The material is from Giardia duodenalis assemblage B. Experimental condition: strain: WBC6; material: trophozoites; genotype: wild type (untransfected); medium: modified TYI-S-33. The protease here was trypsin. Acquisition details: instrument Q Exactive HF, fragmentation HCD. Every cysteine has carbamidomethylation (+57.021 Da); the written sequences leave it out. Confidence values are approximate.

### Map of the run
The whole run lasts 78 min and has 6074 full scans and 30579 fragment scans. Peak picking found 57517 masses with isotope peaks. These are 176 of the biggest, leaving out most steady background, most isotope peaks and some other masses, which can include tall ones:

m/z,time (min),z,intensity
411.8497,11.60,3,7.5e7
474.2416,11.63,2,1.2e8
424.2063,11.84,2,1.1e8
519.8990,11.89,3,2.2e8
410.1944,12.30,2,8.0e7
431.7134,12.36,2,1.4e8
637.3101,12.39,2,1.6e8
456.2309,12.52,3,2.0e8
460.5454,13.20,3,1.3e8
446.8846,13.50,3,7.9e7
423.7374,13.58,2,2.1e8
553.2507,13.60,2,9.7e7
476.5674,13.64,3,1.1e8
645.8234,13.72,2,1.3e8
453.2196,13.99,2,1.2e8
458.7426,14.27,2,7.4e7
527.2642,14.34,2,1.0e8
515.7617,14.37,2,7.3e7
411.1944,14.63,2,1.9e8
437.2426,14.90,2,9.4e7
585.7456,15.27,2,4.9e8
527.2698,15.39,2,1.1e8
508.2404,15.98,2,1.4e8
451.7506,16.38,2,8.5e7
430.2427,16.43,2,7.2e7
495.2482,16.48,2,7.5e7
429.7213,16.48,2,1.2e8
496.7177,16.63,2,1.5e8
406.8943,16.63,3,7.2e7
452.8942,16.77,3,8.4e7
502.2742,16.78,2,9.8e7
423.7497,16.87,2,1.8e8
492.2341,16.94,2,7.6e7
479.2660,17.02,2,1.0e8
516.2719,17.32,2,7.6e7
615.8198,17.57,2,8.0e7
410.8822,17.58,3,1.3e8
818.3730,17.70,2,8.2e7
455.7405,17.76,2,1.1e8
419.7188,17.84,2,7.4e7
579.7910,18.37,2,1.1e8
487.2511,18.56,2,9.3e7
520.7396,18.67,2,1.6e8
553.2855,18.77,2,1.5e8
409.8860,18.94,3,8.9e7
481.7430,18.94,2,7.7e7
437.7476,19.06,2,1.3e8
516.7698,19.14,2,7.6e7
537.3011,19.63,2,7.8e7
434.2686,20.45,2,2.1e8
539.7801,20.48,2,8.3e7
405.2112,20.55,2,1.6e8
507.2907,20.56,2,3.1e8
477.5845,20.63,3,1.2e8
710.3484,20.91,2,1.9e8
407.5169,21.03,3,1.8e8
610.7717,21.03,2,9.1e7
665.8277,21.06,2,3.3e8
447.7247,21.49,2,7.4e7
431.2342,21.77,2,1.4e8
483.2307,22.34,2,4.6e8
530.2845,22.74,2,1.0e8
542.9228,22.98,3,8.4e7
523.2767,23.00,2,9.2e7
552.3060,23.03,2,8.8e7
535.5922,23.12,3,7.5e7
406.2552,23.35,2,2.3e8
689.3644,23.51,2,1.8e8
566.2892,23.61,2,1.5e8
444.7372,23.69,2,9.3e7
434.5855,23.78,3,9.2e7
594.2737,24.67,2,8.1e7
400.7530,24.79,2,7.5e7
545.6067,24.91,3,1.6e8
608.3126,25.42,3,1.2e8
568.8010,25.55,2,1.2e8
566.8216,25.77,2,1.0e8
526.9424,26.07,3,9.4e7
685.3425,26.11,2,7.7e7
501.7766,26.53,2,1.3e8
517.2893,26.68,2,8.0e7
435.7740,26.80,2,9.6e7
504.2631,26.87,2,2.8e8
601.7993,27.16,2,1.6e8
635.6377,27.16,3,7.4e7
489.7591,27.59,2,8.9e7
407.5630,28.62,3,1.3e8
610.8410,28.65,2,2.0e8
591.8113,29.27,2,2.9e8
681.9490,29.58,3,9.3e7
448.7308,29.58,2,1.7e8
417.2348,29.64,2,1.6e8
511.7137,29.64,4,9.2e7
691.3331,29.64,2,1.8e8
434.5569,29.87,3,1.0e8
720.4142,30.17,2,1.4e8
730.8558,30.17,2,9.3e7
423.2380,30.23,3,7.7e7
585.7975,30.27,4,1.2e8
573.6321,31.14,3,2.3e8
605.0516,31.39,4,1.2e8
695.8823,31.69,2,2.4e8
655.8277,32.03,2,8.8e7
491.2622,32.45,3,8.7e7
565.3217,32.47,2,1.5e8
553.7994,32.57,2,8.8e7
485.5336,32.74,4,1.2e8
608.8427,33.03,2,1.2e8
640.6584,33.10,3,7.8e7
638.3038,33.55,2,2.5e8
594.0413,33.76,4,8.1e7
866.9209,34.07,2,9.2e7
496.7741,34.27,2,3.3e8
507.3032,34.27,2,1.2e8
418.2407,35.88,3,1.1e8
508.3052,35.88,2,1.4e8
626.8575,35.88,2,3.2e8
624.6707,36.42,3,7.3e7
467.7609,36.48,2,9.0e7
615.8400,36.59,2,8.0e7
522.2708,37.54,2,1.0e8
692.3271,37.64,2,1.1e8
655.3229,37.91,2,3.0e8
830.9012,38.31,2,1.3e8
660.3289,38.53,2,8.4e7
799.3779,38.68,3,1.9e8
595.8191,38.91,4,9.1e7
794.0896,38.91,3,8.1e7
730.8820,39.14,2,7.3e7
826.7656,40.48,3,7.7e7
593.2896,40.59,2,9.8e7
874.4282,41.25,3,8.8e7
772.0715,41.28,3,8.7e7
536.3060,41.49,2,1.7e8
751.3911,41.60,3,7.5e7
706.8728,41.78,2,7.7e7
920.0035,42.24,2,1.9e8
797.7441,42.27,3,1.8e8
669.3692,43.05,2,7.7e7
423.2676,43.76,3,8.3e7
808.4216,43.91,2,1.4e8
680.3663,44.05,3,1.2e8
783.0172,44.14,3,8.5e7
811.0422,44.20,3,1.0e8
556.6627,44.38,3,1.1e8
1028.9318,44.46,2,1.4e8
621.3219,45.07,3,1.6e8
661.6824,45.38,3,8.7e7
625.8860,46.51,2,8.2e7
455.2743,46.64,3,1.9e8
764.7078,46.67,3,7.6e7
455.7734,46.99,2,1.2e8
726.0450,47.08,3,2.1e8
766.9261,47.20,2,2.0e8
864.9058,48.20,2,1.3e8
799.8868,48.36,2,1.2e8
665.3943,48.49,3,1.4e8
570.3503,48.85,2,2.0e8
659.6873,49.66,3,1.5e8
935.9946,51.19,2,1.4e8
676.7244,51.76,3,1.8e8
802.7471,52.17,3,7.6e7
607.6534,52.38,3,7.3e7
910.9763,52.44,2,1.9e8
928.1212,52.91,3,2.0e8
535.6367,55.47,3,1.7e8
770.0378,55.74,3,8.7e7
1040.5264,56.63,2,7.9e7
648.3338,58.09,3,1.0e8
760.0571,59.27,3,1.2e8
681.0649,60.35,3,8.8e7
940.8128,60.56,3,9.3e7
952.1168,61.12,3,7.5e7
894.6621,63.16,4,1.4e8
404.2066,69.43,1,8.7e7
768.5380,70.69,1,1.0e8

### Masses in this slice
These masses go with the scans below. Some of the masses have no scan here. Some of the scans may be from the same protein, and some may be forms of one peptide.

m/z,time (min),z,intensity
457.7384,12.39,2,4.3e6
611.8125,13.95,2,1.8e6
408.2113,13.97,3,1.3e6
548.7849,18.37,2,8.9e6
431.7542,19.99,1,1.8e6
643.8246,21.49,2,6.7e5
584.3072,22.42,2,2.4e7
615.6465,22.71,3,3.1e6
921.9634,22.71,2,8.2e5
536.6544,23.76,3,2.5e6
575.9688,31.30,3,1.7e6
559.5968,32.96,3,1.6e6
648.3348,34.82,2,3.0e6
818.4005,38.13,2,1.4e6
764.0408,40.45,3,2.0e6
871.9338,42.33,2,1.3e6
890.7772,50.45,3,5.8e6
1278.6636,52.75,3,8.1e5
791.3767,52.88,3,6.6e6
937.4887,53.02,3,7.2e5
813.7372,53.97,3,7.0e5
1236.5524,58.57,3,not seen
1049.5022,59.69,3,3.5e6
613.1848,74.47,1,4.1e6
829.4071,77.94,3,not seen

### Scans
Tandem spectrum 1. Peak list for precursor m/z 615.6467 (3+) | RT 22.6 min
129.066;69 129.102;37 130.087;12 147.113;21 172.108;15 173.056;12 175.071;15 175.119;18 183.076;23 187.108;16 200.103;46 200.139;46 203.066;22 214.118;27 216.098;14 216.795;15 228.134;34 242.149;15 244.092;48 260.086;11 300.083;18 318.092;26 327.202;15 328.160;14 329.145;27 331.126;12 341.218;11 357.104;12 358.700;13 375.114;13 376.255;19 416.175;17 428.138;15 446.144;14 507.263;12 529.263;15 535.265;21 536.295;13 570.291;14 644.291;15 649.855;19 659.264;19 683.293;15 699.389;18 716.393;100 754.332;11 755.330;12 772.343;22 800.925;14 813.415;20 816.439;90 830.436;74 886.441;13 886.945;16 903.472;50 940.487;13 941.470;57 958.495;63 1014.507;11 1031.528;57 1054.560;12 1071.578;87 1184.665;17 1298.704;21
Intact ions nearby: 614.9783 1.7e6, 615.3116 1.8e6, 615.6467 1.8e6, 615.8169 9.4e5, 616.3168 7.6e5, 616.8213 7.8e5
Annotated peaks: 147.113 (y1 +K); 376.255 (y3 +TK); 716.393 (y6 +PNE); 358.700 (y6 2+); 830.436 (y7 +N); 958.495 (y8 +Q); 1071.578 (y9 +I); 536.295 (y9 2+); 1184.665 (y10 +I); 1298.704 (y11 +N); 649.855 (y11 2+); 699.389 (y12 2+ +V); 886.441 (y16 2+); 129.066 (b2 +AG); 244.092 (b3 +D); 331.126 (b4 +S); 659.264 (b7 +DVN); 772.343 (b8 +I); 129.102 (y1-H2O); 130.087 (y1-NH3); 813.415 (y7-NH3); 940.487 (y8-H2O); 941.470 (y8-NH3); 1054.560 (y9-NH3); 428.138 (b5-H2O); 754.332 (b8-H2O); 216.098 (a3); 173.056 (internal GD); 175.071 (internal DS-CO); 200.139 (internal NI-CO); 203.066 (internal DS); 214.118 (internal VN); 228.134 (internal NI); 242.149 (internal IQ); 260.086 (internal GDS); 300.083 (internal DSD-H2O); 318.092 (internal DSD); 327.202 (internal VNI); 329.145 (internal DVN); 341.218 (internal NII); 375.114 (internal GDSD); 416.175 (internal SDVN); 570.291 (internal PNETK); 755.330 (b8-H2O iso1); 886.945 (y16 2+ iso1)
Best candidate: AGDSDVNIIQNPNETKK with an M+2 precursor
Certainty: 0.99

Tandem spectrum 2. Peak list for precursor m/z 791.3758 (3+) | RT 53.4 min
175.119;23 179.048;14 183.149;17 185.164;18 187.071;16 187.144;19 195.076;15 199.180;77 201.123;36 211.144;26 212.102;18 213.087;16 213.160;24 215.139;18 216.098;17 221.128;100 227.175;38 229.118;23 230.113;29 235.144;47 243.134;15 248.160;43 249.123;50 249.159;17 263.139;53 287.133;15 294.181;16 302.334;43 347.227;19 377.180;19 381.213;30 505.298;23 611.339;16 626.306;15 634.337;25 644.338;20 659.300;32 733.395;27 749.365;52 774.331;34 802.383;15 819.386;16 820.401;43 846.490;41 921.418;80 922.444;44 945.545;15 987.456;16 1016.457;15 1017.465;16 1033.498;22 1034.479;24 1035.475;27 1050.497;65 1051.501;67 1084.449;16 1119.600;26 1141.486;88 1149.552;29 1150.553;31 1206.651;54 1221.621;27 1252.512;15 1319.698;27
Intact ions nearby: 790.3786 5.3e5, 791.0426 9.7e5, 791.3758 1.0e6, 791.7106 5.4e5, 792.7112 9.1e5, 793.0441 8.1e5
Annotated peaks: 248.160 (y2 +TK); 347.227 (y3 +V); 505.298 (y5 +SA); 634.337 (y6 +E); 749.365 (y7 +D); 820.401 (y8 +A); 1050.497 (y10 +ET); 1149.552 (y11 +V); 249.123 (b2 +TF); 377.180 (b4 +AG); 819.386 (b8); 1034.479 (b10 +SQ); 201.123 (y4-NH3 2+); 802.383 (y8-H2O); 1016.457 (b10-H2O); 221.128 (a2); 287.133 (internal ASQ); 1017.465 (b10-H2O iso1); 1035.475 (b10 iso1); 1051.501 (y10 iso1); 1150.553 (y11 iso1)
Best candidate: TFAGLEEASQWVETADESAVTK with an M+3 precursor
Certainty: 0.95

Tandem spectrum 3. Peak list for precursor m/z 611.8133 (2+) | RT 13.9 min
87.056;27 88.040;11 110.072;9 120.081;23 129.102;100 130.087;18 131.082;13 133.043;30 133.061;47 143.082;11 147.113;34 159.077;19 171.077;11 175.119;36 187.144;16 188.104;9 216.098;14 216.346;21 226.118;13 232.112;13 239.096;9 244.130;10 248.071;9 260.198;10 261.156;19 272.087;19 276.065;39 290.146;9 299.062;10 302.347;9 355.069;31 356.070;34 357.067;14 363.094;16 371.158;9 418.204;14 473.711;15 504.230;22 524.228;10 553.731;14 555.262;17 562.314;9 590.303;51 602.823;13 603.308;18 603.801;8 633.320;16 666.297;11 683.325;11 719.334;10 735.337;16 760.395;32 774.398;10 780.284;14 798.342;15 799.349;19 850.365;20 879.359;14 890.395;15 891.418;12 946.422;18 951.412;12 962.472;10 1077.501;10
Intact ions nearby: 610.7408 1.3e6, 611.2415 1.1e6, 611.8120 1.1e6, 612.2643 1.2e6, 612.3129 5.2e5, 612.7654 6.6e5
Annotated peaks: 147.113 (y1 +K); 261.156 (y2 +N); 633.320 (y6); 590.303 (b5); 962.472 (b9); 129.102 (y1-H2O); 130.087 (y1-NH3); 244.130 (y2-NH3); 562.314 (a5); 87.056 (imm(N)); 120.081 (imm(F))
Best candidate: RNTAFPSSTNK
Certainty: 0.90

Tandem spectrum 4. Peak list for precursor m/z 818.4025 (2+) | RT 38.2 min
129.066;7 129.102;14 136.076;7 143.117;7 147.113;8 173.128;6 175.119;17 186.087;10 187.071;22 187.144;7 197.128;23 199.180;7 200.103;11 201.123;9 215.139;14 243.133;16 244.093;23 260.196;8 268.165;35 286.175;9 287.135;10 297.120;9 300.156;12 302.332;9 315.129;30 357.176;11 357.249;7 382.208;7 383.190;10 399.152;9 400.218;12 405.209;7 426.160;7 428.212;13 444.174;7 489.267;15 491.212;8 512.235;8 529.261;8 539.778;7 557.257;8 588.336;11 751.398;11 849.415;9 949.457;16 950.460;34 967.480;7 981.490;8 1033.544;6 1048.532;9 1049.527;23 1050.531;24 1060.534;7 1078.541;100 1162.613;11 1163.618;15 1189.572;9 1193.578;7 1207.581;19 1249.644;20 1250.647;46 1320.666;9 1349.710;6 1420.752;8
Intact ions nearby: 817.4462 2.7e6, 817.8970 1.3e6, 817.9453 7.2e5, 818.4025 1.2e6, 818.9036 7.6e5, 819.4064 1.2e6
Annotated peaks: 147.113 (y1 +K); 260.196 (y2 +L); 489.267 (y4 +ND); 588.336 (y5 +V); 751.398 (y6 +Y); 981.490 (y8 +TE); 1078.541 (y9 +P); 539.778 (y9 2+); 1207.581 (y10 +E); 1320.666 (y11 +L); 129.066 (b2 +AG); 186.087 (b3 +G); 315.129 (b4 +E); 428.212 (b5 +L); 557.257 (b6 +E); 129.102 (y1-H2O); 1060.534 (y9-H2O); 1189.572 (y10-H2O); 297.120 (b4-H2O); 287.135 (a4); 400.218 (a5); 529.261 (a6); 244.093 (internal GGE); 300.156 (internal GEL); 357.176 (internal GGEL); 491.212 (internal PTEY); 136.076 (imm(Y))
Best candidate: AGGELEPTEYVNDLK with an M+1 precursor
Certainty: 0.99

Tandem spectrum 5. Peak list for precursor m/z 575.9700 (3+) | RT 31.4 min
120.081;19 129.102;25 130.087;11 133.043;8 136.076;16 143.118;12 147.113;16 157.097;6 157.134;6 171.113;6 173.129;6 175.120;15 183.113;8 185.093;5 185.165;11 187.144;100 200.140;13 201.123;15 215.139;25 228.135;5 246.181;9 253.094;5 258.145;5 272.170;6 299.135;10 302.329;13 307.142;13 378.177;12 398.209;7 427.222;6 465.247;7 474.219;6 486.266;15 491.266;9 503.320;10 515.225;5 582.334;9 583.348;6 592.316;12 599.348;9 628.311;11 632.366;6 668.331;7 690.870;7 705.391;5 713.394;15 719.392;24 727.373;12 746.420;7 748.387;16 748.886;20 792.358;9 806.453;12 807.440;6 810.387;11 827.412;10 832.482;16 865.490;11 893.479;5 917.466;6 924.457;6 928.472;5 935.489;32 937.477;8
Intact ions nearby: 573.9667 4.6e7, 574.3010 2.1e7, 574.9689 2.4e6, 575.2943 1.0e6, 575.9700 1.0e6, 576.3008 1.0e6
Annotated peaks: 486.266 (y4); 599.348 (y5 +I); 713.394 (y6 +N); 928.472 (y8 +TN); 465.247 (b4); 628.311 (b5 +Y); 727.373 (b6 +V); 582.334 (y5-NH3); 491.266 (y9-H2O 2+); 185.165 (a2); 136.076 (imm(Y))
Best candidate: VIHDYVATNNIRPDV
Certainty: 0.99

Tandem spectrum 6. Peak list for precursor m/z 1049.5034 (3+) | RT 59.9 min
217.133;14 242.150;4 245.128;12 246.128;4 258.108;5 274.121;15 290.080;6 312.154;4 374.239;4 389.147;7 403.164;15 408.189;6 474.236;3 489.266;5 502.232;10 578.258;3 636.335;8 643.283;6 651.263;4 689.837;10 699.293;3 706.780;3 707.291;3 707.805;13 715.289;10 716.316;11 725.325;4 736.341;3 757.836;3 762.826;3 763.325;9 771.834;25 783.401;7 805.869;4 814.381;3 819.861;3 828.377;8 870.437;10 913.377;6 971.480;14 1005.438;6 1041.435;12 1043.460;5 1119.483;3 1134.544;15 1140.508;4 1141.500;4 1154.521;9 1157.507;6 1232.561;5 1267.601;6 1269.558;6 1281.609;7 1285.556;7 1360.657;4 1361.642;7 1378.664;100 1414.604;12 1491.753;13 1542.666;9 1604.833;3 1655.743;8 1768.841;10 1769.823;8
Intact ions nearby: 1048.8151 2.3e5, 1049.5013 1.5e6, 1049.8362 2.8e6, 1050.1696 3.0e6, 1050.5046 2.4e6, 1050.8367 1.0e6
Annotated peaks: 374.239 (y3 +NLK); 489.266 (y4 +D); 636.335 (y5 +F); 783.401 (y6 +F); 870.437 (y7 +S); 971.480 (y8 +T); 1134.544 (y9 +Y); 1281.609 (y10 +F); 1378.664 (y11 +P); 689.837 (y11 2+); 1491.753 (y12 +I); 1604.833 (y13 +I); 274.121 (b2 +IC); 403.164 (b3 +E); 502.232 (b4 +V); 736.341 (b6 +PH); 1043.460 (b9 +GSY); 1157.507 (b10 +N); 1285.556 (b11 +Q); 643.283 (b11 2+); 1414.604 (b12 +E); 707.805 (b12 2+); 1542.666 (b13 +Q); 771.834 (b13 2+); 1655.743 (b14 +I); 828.377 (b14 2+); 1768.841 (b15 +I); 1360.657 (y11-H2O); 1361.642 (y11-NH3); 699.293 (b12-NH3 2+); 762.826 (b13-H2O 2+); 763.325 (b13-NH3 2+); 819.861 (b14-NH3 2+); 246.128 (a2); 474.236 (a4); 217.133 (internal PF-CO); 242.150 (internal QI); 245.128 (internal PF); 258.108 (internal QE); 290.080 (internal CE); 389.147 (internal CEV); 408.189 (internal PFY)
Best candidate: ICEVPHGSYNQEQIIPFYTSFFDNLK
Certainty: 0.99

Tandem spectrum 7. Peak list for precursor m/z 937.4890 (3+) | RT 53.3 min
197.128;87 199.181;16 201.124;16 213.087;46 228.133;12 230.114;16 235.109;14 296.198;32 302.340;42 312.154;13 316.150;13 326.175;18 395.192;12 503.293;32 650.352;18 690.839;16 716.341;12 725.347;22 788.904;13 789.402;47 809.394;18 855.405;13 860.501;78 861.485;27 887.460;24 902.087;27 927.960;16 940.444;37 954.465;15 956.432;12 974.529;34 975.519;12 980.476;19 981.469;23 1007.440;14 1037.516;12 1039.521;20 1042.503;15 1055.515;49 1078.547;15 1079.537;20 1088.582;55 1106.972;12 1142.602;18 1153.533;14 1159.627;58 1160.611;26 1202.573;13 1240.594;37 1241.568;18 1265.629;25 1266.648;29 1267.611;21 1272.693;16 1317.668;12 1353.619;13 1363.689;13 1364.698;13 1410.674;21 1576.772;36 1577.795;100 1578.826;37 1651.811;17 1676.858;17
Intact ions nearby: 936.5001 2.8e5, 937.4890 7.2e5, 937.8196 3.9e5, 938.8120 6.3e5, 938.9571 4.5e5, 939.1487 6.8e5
Annotated peaks: 503.293 (y4); 650.352 (y5 +F); 860.501 (y7 +PL); 974.529 (y8 +N); 1088.582 (y9 +N); 1159.627 (y10 +A); 1272.693 (y11 +L); 316.150 (b3 +VSE); 954.465 (b9); 1055.515 (b10 +T); 1267.611 (b12 +PD); 690.839 (b13 2+ +L); 1651.811 (b16 +SAL); 1142.602 (y10-NH3); 1037.516 (b10-H2O); 725.347 (b14-H2O 2+)
Best candidate: VSEGRPEQATPDLSALANNPLFSQLR
Certainty: 0.90

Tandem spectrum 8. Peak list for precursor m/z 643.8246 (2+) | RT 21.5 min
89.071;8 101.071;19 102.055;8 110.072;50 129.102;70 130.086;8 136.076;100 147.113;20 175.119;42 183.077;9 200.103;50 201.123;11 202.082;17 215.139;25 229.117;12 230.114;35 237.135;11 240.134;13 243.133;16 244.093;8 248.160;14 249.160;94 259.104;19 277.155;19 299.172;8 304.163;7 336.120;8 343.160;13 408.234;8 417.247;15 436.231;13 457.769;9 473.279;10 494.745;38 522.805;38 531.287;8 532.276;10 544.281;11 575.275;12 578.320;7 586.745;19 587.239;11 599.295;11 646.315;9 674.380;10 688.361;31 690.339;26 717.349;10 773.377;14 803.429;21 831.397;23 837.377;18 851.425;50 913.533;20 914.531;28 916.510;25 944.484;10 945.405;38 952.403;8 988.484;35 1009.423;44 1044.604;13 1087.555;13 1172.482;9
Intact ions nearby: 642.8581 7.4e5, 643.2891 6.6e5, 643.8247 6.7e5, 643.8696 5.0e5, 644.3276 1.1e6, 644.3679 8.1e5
Annotated peaks: 175.119 (y1 +R); 575.275 (y5); 688.361 (y6 +L); 851.425 (y7 +Y); 988.484 (y8 +H); 494.745 (y8 2+); 1087.555 (y9 +V); 544.281 (y9 2+); 200.103 (b2 +AQ); 299.172 (b3 +V); 436.231 (b4 +H); 599.295 (b5 +Y); 183.077 (b2-NH3); 408.234 (a4); 101.071 (imm(Q)); 102.055 (imm(E)); 110.072 (imm(H)); 136.076 (imm(Y))
Best candidate: AQVHYLEEAAR
Certainty: 0.90
Probable co-eluting peptide: IYGDM(+15.99)GTDIER/2 at m/z 643.29, with 277.155 (b2); 304.163 (y2); 417.247 (y3); 532.276 (y4); 690.339 (y6); 837.377 (y7); 952.403 (y8); 1009.423 (y9); 1172.482 (y10)

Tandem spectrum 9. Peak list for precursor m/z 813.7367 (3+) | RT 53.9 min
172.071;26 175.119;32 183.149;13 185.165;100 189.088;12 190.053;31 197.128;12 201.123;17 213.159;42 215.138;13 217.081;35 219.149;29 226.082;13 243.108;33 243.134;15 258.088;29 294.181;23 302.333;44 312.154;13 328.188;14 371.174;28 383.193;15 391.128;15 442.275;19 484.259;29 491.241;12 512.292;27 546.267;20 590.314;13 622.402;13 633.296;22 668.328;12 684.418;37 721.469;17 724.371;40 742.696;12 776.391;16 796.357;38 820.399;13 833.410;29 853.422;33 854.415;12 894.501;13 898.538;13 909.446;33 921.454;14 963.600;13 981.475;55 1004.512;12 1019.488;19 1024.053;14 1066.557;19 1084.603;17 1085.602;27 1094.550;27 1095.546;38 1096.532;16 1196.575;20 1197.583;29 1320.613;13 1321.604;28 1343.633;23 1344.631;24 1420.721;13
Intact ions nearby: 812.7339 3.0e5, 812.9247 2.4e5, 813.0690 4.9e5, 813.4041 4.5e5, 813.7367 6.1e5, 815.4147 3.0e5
Annotated peaks: 294.181 (y2 +FK); 546.267 (y4 +HD); 633.296 (y5 +S); 796.357 (y6 +Y); 909.446 (y7 +L); 1095.546 (y8 +W); 1196.575 (y9 +T); 1343.633 (y10 +F); 512.292 (b5); 724.371 (b7 +PD); 853.422 (b8 +E); 981.475 (b9 +Q); 491.241 (b9 2+); 1094.550 (b10 +I); 1066.557 (a10); 243.108 (internal NAG); 1197.583 (y9 iso1); 1344.631 (y10 iso1)
Best candidate: RLNAGPDEQIFTWLYSHDFK with an M+2 precursor
Certainty: 0.99

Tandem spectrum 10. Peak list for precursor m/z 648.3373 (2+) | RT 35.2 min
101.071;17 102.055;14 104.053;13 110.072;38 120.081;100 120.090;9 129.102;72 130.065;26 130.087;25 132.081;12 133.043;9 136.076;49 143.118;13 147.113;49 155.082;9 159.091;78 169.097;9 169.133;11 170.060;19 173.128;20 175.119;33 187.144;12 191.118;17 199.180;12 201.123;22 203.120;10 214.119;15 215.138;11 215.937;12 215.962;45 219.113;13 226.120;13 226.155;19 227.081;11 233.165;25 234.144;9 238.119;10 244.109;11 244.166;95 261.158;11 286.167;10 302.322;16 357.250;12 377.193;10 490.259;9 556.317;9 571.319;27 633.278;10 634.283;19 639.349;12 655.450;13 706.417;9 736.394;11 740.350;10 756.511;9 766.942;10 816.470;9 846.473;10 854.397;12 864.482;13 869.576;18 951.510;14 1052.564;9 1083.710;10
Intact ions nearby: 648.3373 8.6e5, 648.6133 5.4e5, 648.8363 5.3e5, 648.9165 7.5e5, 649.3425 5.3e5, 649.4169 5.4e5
Annotated peaks: 147.113 (y1 +K); 244.166 (y2 +P); 357.250 (y3 +I); 706.417 (y6 +YSV); 864.482 (y8 +GT); 951.510 (y9 +S); 1052.564 (y10 +T); 244.109 (b2 +WG); 129.102 (y1-H2O); 130.087 (y1-NH3); 226.155 (y2-H2O); 846.473 (y8-H2O); 136.076 (imm(Y)); 159.091 (imm(W))
Best candidate: WGTSGTYSVIPK
Certainty: 0.99

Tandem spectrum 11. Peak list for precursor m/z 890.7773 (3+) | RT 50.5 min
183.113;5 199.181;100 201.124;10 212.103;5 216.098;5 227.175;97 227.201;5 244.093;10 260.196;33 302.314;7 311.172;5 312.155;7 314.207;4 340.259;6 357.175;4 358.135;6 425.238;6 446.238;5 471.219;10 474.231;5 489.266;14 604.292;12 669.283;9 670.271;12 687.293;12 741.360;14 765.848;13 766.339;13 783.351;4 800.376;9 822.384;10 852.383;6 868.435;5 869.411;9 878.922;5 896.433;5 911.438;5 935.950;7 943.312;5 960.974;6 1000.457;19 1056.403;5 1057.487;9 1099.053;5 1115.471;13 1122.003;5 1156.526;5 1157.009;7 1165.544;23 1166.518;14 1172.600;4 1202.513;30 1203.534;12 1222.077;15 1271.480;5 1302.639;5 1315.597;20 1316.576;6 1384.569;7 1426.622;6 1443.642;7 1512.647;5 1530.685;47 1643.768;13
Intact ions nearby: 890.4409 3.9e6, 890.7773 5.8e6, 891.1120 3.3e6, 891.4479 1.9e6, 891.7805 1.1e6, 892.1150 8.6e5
Annotated peaks: 260.196 (y2 +LK); 489.266 (y5 +GGD); 604.292 (y6 +D); 741.360 (y7 +H); 869.411 (y8 +Q); 1000.457 (y9 +M); 1115.471 (y10 +D); 1202.513 (y11 +S); 1315.597 (y12 +L); 1443.642 (y13 +Q); 1530.685 (y14 +S); 765.848 (y14 2+); 1643.768 (y15 +I); 822.384 (y15 2+); 878.922 (y16 2+ +L); 935.950 (y17 2+ +N); 1057.487 (y19 2+ +NE); 1122.003 (y20 2+ +E); 1165.544 (y21 2+ +S); 1222.077 (y22 2+ +I); 227.175 (b2 +IL); 340.259 (b3 +I); 852.383 (y8-NH3); 1426.622 (y13-NH3); 1156.526 (y21-H2O 2+); 1157.009 (y21-NH3 2+); 896.433 (b8-NH3); 199.181 (a2); 183.113 (internal IS-H2O); 201.124 (internal IS); 216.098 (internal SQ); 244.093 (internal EN); 314.207 (internal LIS); 357.175 (internal ENL); 358.135 (internal NEN); 471.219 (internal NENL)
Best candidate: ILISENENLISQLSDMQHDGGDLK with an M+1 precursor
Certainty: 0.90

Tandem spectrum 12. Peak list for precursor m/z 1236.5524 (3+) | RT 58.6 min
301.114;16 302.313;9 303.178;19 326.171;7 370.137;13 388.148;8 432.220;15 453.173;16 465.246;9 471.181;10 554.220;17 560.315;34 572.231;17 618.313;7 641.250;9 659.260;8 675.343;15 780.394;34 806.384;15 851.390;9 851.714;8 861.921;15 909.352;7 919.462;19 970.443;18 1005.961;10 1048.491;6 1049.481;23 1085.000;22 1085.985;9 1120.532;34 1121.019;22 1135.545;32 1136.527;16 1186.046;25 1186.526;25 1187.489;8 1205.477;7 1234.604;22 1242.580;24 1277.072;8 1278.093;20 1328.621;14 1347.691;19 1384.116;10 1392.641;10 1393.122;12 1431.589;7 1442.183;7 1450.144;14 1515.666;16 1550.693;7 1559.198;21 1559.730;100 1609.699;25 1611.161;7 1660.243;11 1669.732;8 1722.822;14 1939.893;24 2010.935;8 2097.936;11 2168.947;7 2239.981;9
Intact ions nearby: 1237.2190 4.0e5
Annotated peaks: 303.178 (y3 +AGR); 432.220 (y4 +E); 560.315 (y5 +K); 675.343 (y6 +D); 806.384 (y7 +M); 919.462 (y8 +L); 1048.491 (y9 +E); 1135.545 (y10 +S); 1234.604 (y11 +V); 1347.691 (y12 +I); 780.394 (y14 2+ +PD); 1722.822 (y15 +Y); 861.921 (y15 2+); 1939.893 (y17 +GC); 970.443 (y17 2+); 2010.935 (y18 +A); 1005.961 (y18 2+); 2097.936 (y19 +S); 1049.481 (y19 2+); 1085.000 (y20 2+ +A); 1120.532 (y21 2+ +A); 1186.046 (y22 2+ +M); 1242.580 (y23 2+ +L); 1278.093 (y24 2+ +A); 1328.621 (y25 2+ +T); 1392.641 (y26 2+ +Q); 1450.144 (y27 2+ +D); 1515.666 (y28 2+ +M); 1559.198 (y29 2+ +S); 1660.243 (y31 2+ +TT); 301.114 (b4); 388.148 (b5 +S); 1609.699 (b17); 1384.116 (y26-NH3 2+); 1550.693 (y29-NH3 2+); 370.137 (b5-H2O); 471.181 (b6-H2O); 572.231 (b7-H2O); 659.260 (b8-H2O); 1205.477 (b13-H2O); 326.171 (internal PDI)
Best candidate: DGAGSTTSMDQTALMAASAGCYPDIVSELMDKEAGR with an M+1 precursor
Certainty: 0.99

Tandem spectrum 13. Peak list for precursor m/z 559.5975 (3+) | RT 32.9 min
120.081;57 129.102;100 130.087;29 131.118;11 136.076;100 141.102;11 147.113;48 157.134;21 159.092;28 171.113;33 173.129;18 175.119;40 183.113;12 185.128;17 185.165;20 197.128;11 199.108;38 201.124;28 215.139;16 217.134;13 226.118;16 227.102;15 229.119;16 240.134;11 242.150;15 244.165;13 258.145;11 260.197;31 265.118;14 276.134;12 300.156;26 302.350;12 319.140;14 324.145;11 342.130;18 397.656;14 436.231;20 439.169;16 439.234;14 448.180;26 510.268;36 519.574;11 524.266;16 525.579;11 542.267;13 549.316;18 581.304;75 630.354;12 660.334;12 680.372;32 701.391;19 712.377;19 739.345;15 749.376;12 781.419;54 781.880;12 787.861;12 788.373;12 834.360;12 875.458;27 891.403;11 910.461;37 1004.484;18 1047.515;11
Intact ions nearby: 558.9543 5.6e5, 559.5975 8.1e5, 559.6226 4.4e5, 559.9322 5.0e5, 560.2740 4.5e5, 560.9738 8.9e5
Annotated peaks: no ion series assigned
Best candidate: not identified

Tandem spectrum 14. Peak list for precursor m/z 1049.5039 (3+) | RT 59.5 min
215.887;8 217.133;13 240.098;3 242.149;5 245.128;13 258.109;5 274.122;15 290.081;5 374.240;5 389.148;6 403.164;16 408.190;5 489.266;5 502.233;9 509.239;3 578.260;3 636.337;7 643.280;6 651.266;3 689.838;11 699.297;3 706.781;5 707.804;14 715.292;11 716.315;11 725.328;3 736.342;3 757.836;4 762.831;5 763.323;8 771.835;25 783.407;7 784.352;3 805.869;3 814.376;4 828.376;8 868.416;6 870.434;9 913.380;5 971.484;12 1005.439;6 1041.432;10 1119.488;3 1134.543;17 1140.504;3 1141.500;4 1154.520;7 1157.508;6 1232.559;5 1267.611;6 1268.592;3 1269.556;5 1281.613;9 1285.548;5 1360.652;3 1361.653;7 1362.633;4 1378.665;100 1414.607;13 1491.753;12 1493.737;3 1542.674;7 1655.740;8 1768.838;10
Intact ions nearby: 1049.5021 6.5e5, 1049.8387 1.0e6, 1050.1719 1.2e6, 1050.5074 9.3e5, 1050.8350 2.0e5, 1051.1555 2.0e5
The same precursor as scan 6 and at about the same time. Shared peaks include scan 6's y6, y7, y8, y9, y10, y11, y11 2+ and y12.
Annotated peaks: 374.240 (y3 +NLK); 489.266 (y4 +D); 636.337 (y5 +F); 783.407 (y6 +F); 870.434 (y7 +S); 971.484 (y8 +T); 1134.543 (y9 +Y); 1281.613 (y10 +F); 1378.665 (y11 +P); 689.838 (y11 2+); 1491.753 (y12 +I); 274.122 (b2 +IC); 403.164 (b3 +E); 502.233 (b4 +V); 736.342 (b6 +PH); 1157.508 (b10); 1285.548 (b11 +Q); 643.280 (b11 2+); 1414.607 (b12 +E); 707.804 (b12 2+); 1542.674 (b13 +Q); 771.835 (b13 2+); 1655.740 (b14 +I); 828.376 (b14 2+); 1768.838 (b15 +I); 1360.652 (y11-H2O); 1361.653 (y11-NH3); 699.297 (b12-NH3 2+); 762.831 (b13-H2O 2+); 763.323 (b13-NH3 2+); 217.133 (internal PF-CO); 240.098 (internal QE-H2O); 242.149 (internal QI); 245.128 (internal PF); 258.109 (internal QE); 290.081 (internal CE); 389.148 (internal CEV); 408.190 (internal PFY); 509.239 (internal PFYT)
Best candidate: ICEVPHGSYNQEQIIPFYTSFFDNLK
Certainty: 0.99

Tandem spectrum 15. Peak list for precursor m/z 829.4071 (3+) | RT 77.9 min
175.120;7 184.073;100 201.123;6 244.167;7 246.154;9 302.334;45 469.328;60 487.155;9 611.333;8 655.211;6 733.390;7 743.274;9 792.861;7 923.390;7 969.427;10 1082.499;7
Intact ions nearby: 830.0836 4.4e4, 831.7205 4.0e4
Annotated peaks: no ion series assigned
Best candidate: no reliable match

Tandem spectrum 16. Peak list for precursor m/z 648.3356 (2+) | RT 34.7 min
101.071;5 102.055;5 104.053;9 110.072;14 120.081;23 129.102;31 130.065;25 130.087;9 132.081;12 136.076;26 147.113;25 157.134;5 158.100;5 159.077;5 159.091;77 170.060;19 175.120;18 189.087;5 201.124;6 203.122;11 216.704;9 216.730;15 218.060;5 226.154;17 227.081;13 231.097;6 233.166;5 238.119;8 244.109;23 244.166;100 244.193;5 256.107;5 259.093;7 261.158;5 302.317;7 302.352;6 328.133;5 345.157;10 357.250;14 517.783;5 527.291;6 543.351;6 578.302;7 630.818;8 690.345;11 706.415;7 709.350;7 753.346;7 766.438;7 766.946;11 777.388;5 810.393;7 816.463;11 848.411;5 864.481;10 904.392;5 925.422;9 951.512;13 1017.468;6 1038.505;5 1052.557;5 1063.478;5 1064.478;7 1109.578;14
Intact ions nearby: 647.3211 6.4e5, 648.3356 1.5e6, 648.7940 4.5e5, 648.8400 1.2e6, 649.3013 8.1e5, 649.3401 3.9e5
Same precursor as scan 10. Recurring here: scan 10's b2, y1, y2, y3, y6, y8, y9 and y10.
Annotated peaks: 147.113 (y1 +K); 244.166 (y2 +P); 357.250 (y3 +I); 543.351 (y5 +SV); 706.415 (y6 +Y); 864.481 (y8 +GT); 951.512 (y9 +S); 1052.557 (y10 +T); 1109.578 (y11 +G); 244.109 (b2 +WG); 345.157 (b3 +T); 129.102 (y1-H2O); 130.087 (y1-NH3); 226.154 (y2-H2O); 517.783 (y10-H2O 2+); 159.077 (internal GT); 189.087 (internal TS); 136.076 (imm(Y)); 159.091 (imm(W))
Best candidate: WGTSGTYSVIPK
Certainty: 0.99
Probable co-eluting peptide: EEIDTMAANFR/2 at m/z 648.79, with 175.120 (y1); 259.093 (b2); 578.302 (y5); 709.350 (y6); 810.393 (y7); 925.422 (y8); 1038.505 (y9)

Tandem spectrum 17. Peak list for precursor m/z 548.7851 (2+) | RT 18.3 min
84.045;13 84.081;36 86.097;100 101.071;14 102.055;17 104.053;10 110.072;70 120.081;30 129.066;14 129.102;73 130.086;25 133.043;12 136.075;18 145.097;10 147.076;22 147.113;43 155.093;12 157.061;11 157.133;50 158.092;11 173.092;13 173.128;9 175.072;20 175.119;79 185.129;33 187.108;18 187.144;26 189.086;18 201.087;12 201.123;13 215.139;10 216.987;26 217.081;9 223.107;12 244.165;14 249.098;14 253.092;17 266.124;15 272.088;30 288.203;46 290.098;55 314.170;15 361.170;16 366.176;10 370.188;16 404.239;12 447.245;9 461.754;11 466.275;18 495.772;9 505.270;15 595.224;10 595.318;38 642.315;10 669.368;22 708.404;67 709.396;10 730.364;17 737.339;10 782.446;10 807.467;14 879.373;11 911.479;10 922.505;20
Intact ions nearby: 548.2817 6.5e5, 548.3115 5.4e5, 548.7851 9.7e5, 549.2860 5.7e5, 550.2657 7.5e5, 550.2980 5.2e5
Annotated peaks: 175.119 (y1 +R); 466.275 (y3 +YK); 595.318 (y4 +E); 708.404 (y5 +L); 807.467 (y6 +V); 404.239 (y6 2+); 922.505 (y7 +D); 461.754 (y7 2+); 505.270 (y8 2+ +S); 175.072 (b2 +SS); 290.098 (b3 +D); 158.092 (y1-NH3); 157.061 (b2-H2O); 272.088 (b3-H2O); 147.076 (a2); 84.045 (imm(E-H2O)); 84.081 (imm(K-NH3)); 86.097 (imm(L/I)); 102.055 (imm(E)); 136.075 (imm(Y))
Best candidate: SSDVLEYKR
Certainty: 0.99

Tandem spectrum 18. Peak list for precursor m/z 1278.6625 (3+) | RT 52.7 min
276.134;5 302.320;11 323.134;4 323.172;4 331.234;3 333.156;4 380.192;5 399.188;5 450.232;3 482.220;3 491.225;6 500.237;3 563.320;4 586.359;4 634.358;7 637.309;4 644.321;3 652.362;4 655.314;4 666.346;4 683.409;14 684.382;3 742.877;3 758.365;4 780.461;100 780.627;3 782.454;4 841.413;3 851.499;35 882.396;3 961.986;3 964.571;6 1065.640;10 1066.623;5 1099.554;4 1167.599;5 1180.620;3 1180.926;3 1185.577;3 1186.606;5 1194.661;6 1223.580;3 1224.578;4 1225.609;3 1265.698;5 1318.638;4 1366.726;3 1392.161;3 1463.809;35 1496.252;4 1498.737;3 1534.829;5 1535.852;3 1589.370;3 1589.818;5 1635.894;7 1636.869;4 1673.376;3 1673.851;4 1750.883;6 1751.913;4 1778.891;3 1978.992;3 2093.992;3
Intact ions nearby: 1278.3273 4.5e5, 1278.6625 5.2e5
Annotated peaks: 331.234 (y3 +LAK); 586.359 (y6 +PSA); 683.409 (y7 +P); 780.461 (y8 +P); 851.499 (y9 +A); 964.571 (y10 +I); 1065.640 (y11 +T); 1194.661 (y12 +E); 1265.698 (y13 +A); 1463.809 (y15 +PT); 1534.829 (y16 +A); 1635.894 (y17 +T); 1589.818 (y31 2+); 1673.851 (y33 2+ +PA); 1750.883 (y35 2+ +PG); 1167.599 (y35 3+); 1186.606 (y36 3+ +G); 276.134 (b2 +FQ); 333.156 (b3 +G); 655.314 (b7); 841.413 (b9 +SV); 1498.737 (b15); 1099.554 (b21 2+); 1185.577 (b23 2+ +TA); 637.309 (b7-H2O); 1225.609 (b24-NH3 2+); 323.172 (internal PGPA); 399.188 (internal PTAE); 450.232 (internal PPPSA); 500.237 (internal PTAET); 563.320 (internal PPPSAL)
Best candidate: FQGPGPASVNSDILDLN(+0.98)KDLDTAPTAETIAPPPSALAK with an M+1 precursor
Certainty: 0.50
Competing matches: FQGPGPASVN(+0.98)SDILDLNKDLDTAPTAETIAPPPSALAK with an M+1 precursor, probability 0.25; FQGPGPASVNSDILDLNKDLDTAPTAETIAPPPSALAK with an M+2 precursor, probability 0.15
Either deamidation, or the instrument picked a heavier isotope.

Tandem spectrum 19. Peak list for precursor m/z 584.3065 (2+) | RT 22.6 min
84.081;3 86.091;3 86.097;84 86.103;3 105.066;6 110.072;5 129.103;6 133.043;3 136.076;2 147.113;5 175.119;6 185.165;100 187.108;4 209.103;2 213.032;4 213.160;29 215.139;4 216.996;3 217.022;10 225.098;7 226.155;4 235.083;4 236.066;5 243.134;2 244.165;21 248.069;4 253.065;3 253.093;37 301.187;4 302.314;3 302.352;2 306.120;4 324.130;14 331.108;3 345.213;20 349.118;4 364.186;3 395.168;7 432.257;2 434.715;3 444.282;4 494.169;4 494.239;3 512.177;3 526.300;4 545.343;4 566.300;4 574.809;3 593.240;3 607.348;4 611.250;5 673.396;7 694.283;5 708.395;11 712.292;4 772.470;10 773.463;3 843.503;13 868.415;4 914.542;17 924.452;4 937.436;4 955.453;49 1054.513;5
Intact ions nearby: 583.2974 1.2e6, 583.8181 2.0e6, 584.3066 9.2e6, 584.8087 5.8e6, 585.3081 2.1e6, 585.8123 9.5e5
Annotated peaks: 147.113 (y1 +K); 244.165 (y2 +P); 345.213 (y3 +T); 444.282 (y4 +V); 607.348 (y5 +Y); 708.395 (y6 +T); 868.415 (y7 +C); 434.715 (y7 2+); 955.453 (y8 +S); 1054.513 (y9 +V); 213.160 (b2 +IV); 924.452 (b8); 129.103 (y1-H2O); 226.155 (y2-H2O); 937.436 (y8-H2O); 185.165 (a2); 187.108 (internal VS); 248.069 (internal SC); 331.108 (internal SCT-H2O); 349.118 (internal SCT); 364.186 (internal TYV); 512.177 (internal SCTY); 84.081 (imm(K-NH3)); 86.097 (imm(L/I)); 133.043 (imm(C(cam))); 136.076 (imm(Y))
Best candidate: IVSCTYVTPK
Certainty: 0.98
Probable co-eluting peptide: DHAAVQLSVAR/2 at m/z 583.82, with 175.119 (y1); 253.093 (b2); 324.130 (b3); 395.168 (b4); 432.257 (y4); 494.239 (b5); 545.343 (y5); 673.396 (y6); 772.470 (y7); 843.503 (y8); 914.542 (y9)

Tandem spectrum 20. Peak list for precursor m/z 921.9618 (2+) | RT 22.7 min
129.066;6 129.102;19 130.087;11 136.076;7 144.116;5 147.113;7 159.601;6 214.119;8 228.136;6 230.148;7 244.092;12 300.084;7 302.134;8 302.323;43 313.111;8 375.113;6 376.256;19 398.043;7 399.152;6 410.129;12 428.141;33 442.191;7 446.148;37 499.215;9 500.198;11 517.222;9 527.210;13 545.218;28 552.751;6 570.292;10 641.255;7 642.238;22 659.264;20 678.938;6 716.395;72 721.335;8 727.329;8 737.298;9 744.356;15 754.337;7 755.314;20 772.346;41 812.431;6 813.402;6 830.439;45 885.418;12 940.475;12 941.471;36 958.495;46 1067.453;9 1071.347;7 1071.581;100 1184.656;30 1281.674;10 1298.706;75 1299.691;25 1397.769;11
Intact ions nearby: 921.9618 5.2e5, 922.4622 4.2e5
Annotated peaks: 147.113 (y1 +K); 376.256 (y3 +TK); 716.395 (y6 +PNE); 830.439 (y7 +N); 958.495 (y8 +Q); 1071.581 (y9 +I); 1184.656 (y10 +I); 1298.706 (y11 +N); 1397.769 (y12 +V); 129.066 (b2 +AG); 244.092 (b3 +D); 446.148 (b5 +SD); 545.218 (b6 +V); 659.264 (b7 +N); 772.346 (b8 +I); 885.418 (b9 +I); 129.102 (y1-H2O); 130.087 (y1-NH3); 812.431 (y7-H2O); 813.402 (y7-NH3); 940.475 (y8-H2O); 941.471 (y8-NH3); 1281.674 (y11-NH3); 313.111 (b4-H2O); 428.141 (b5-H2O); 527.210 (b6-H2O); 641.255 (b7-H2O); 642.238 (b7-NH3); 754.337 (b8-H2O); 755.314 (b8-NH3); 517.222 (a6); 744.356 (a8); 214.119 (internal VN); 228.136 (internal NI); 230.148 (internal TK); 302.134 (internal SDV); 375.113 (internal GDSD); 442.191 (internal PNET)
Best candidate: AGDSDVNIIQNPNETKK
Certainty: 0.99

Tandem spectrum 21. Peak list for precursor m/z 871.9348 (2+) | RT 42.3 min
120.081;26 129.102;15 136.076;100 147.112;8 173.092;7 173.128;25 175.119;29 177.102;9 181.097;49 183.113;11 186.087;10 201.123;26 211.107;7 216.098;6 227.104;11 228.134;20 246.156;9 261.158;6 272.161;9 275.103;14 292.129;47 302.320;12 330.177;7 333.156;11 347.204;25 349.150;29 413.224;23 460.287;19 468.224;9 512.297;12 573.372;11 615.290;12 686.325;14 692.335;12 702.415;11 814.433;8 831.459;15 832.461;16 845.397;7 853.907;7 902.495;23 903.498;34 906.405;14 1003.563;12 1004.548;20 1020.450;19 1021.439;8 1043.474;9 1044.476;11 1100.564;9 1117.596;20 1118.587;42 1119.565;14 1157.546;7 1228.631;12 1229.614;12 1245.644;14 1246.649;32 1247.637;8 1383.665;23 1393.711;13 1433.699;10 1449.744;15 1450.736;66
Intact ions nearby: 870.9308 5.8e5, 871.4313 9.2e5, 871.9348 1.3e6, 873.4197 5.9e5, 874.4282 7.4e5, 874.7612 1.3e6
Annotated peaks: 175.119 (y1 +R); 246.156 (y2 +A); 347.204 (y3 +T); 460.287 (y4 +I); 573.372 (y5 +I); 702.415 (y6 +E); 831.459 (y7 +E); 902.495 (y8 +A); 1117.596 (y10 +NT); 1245.644 (y11 +Q); 1449.744 (y13 +GF); 292.129 (b2 +YQ); 349.150 (b3 +G); 330.177 (y3-NH3); 814.433 (y7-NH3); 1100.564 (y10-NH3); 275.103 (b2-NH3); 1021.439 (b9-H2O); 333.156 (internal QGF); 120.081 (imm(F)); 136.076 (imm(Y)); 832.461 (y7 iso1); 903.498 (y8 iso1); 1246.649 (y11 iso1); 1450.736 (y13 iso1)
Best candidate: YQGFQNTAEEIITAR with an M+2 precursor
Certainty: 0.98

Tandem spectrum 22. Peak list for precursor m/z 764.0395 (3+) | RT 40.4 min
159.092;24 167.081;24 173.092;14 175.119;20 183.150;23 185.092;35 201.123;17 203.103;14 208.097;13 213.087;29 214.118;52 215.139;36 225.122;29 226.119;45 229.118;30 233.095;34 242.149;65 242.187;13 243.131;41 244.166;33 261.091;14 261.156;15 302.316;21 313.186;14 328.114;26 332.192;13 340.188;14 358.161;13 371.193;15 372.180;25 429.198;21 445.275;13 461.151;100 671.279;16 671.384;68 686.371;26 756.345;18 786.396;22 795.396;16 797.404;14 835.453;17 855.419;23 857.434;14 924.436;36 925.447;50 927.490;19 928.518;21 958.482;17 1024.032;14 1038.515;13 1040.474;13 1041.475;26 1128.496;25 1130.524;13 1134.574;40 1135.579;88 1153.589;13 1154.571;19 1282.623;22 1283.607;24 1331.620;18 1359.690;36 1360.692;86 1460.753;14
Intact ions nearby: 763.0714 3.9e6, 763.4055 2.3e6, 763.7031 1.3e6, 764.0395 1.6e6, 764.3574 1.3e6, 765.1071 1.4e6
Annotated peaks: 261.156 (y2 +NK); 332.192 (y3 +A); 445.275 (y4 +L); 786.396 (y7 +DPE); 857.434 (y8 +A); 958.482 (y9 +T); 261.091 (b2 +EM); 1128.496 (b10-H2O); 233.095 (a2)
Best candidate: EMETEGLRAELATADPELANK with an M+2 precursor
Certainty: 0.90

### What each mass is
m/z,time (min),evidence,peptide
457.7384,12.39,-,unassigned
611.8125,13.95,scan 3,RNTAFPSSTNK
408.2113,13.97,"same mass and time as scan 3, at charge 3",RNTAFPSSTNK
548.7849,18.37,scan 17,SSDVLEYKR
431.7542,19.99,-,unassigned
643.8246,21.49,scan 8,AQVHYLEEAAR
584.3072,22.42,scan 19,IVSCTYVTPK
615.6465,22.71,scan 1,AGDSDVNIIQNPNETKK with an M+2 precursor
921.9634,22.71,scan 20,AGDSDVNIIQNPNETKK
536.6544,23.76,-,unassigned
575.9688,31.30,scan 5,VIHDYVATNNIRPDV
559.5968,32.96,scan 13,unassigned
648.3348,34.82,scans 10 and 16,WGTSGTYSVIPK
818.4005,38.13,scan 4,AGGELEPTEYVNDLK with an M+1 precursor
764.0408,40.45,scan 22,EMETEGLRAELATADPELANK with an M+2 precursor
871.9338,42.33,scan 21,YQGFQNTAEEIITAR with an M+2 precursor
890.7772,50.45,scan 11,ILISENENLISQLSDMQHDGGDLK with an M+1 precursor
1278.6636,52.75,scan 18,FQGPGPASVNSDILDLN(+0.98)KDLDTAPTAETIAPPPSALAK with an M+1 precursor (uncertain)
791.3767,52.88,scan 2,TFAGLEEASQWVETADESAVTK with an M+3 precursor
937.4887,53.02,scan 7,VSEGRPEQATPDLSALANNPLFSQLR
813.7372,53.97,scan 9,RLNAGPDEQIFTWLYSHDFK with an M+2 precursor
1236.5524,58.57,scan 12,DGAGSTTSMDQTALMAASAGCYPDIVSELMDKEAGR with an M+1 precursor
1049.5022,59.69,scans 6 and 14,ICEVPHGSYNQEQIIPFYTSFFDNLK
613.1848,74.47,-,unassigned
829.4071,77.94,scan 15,unassigned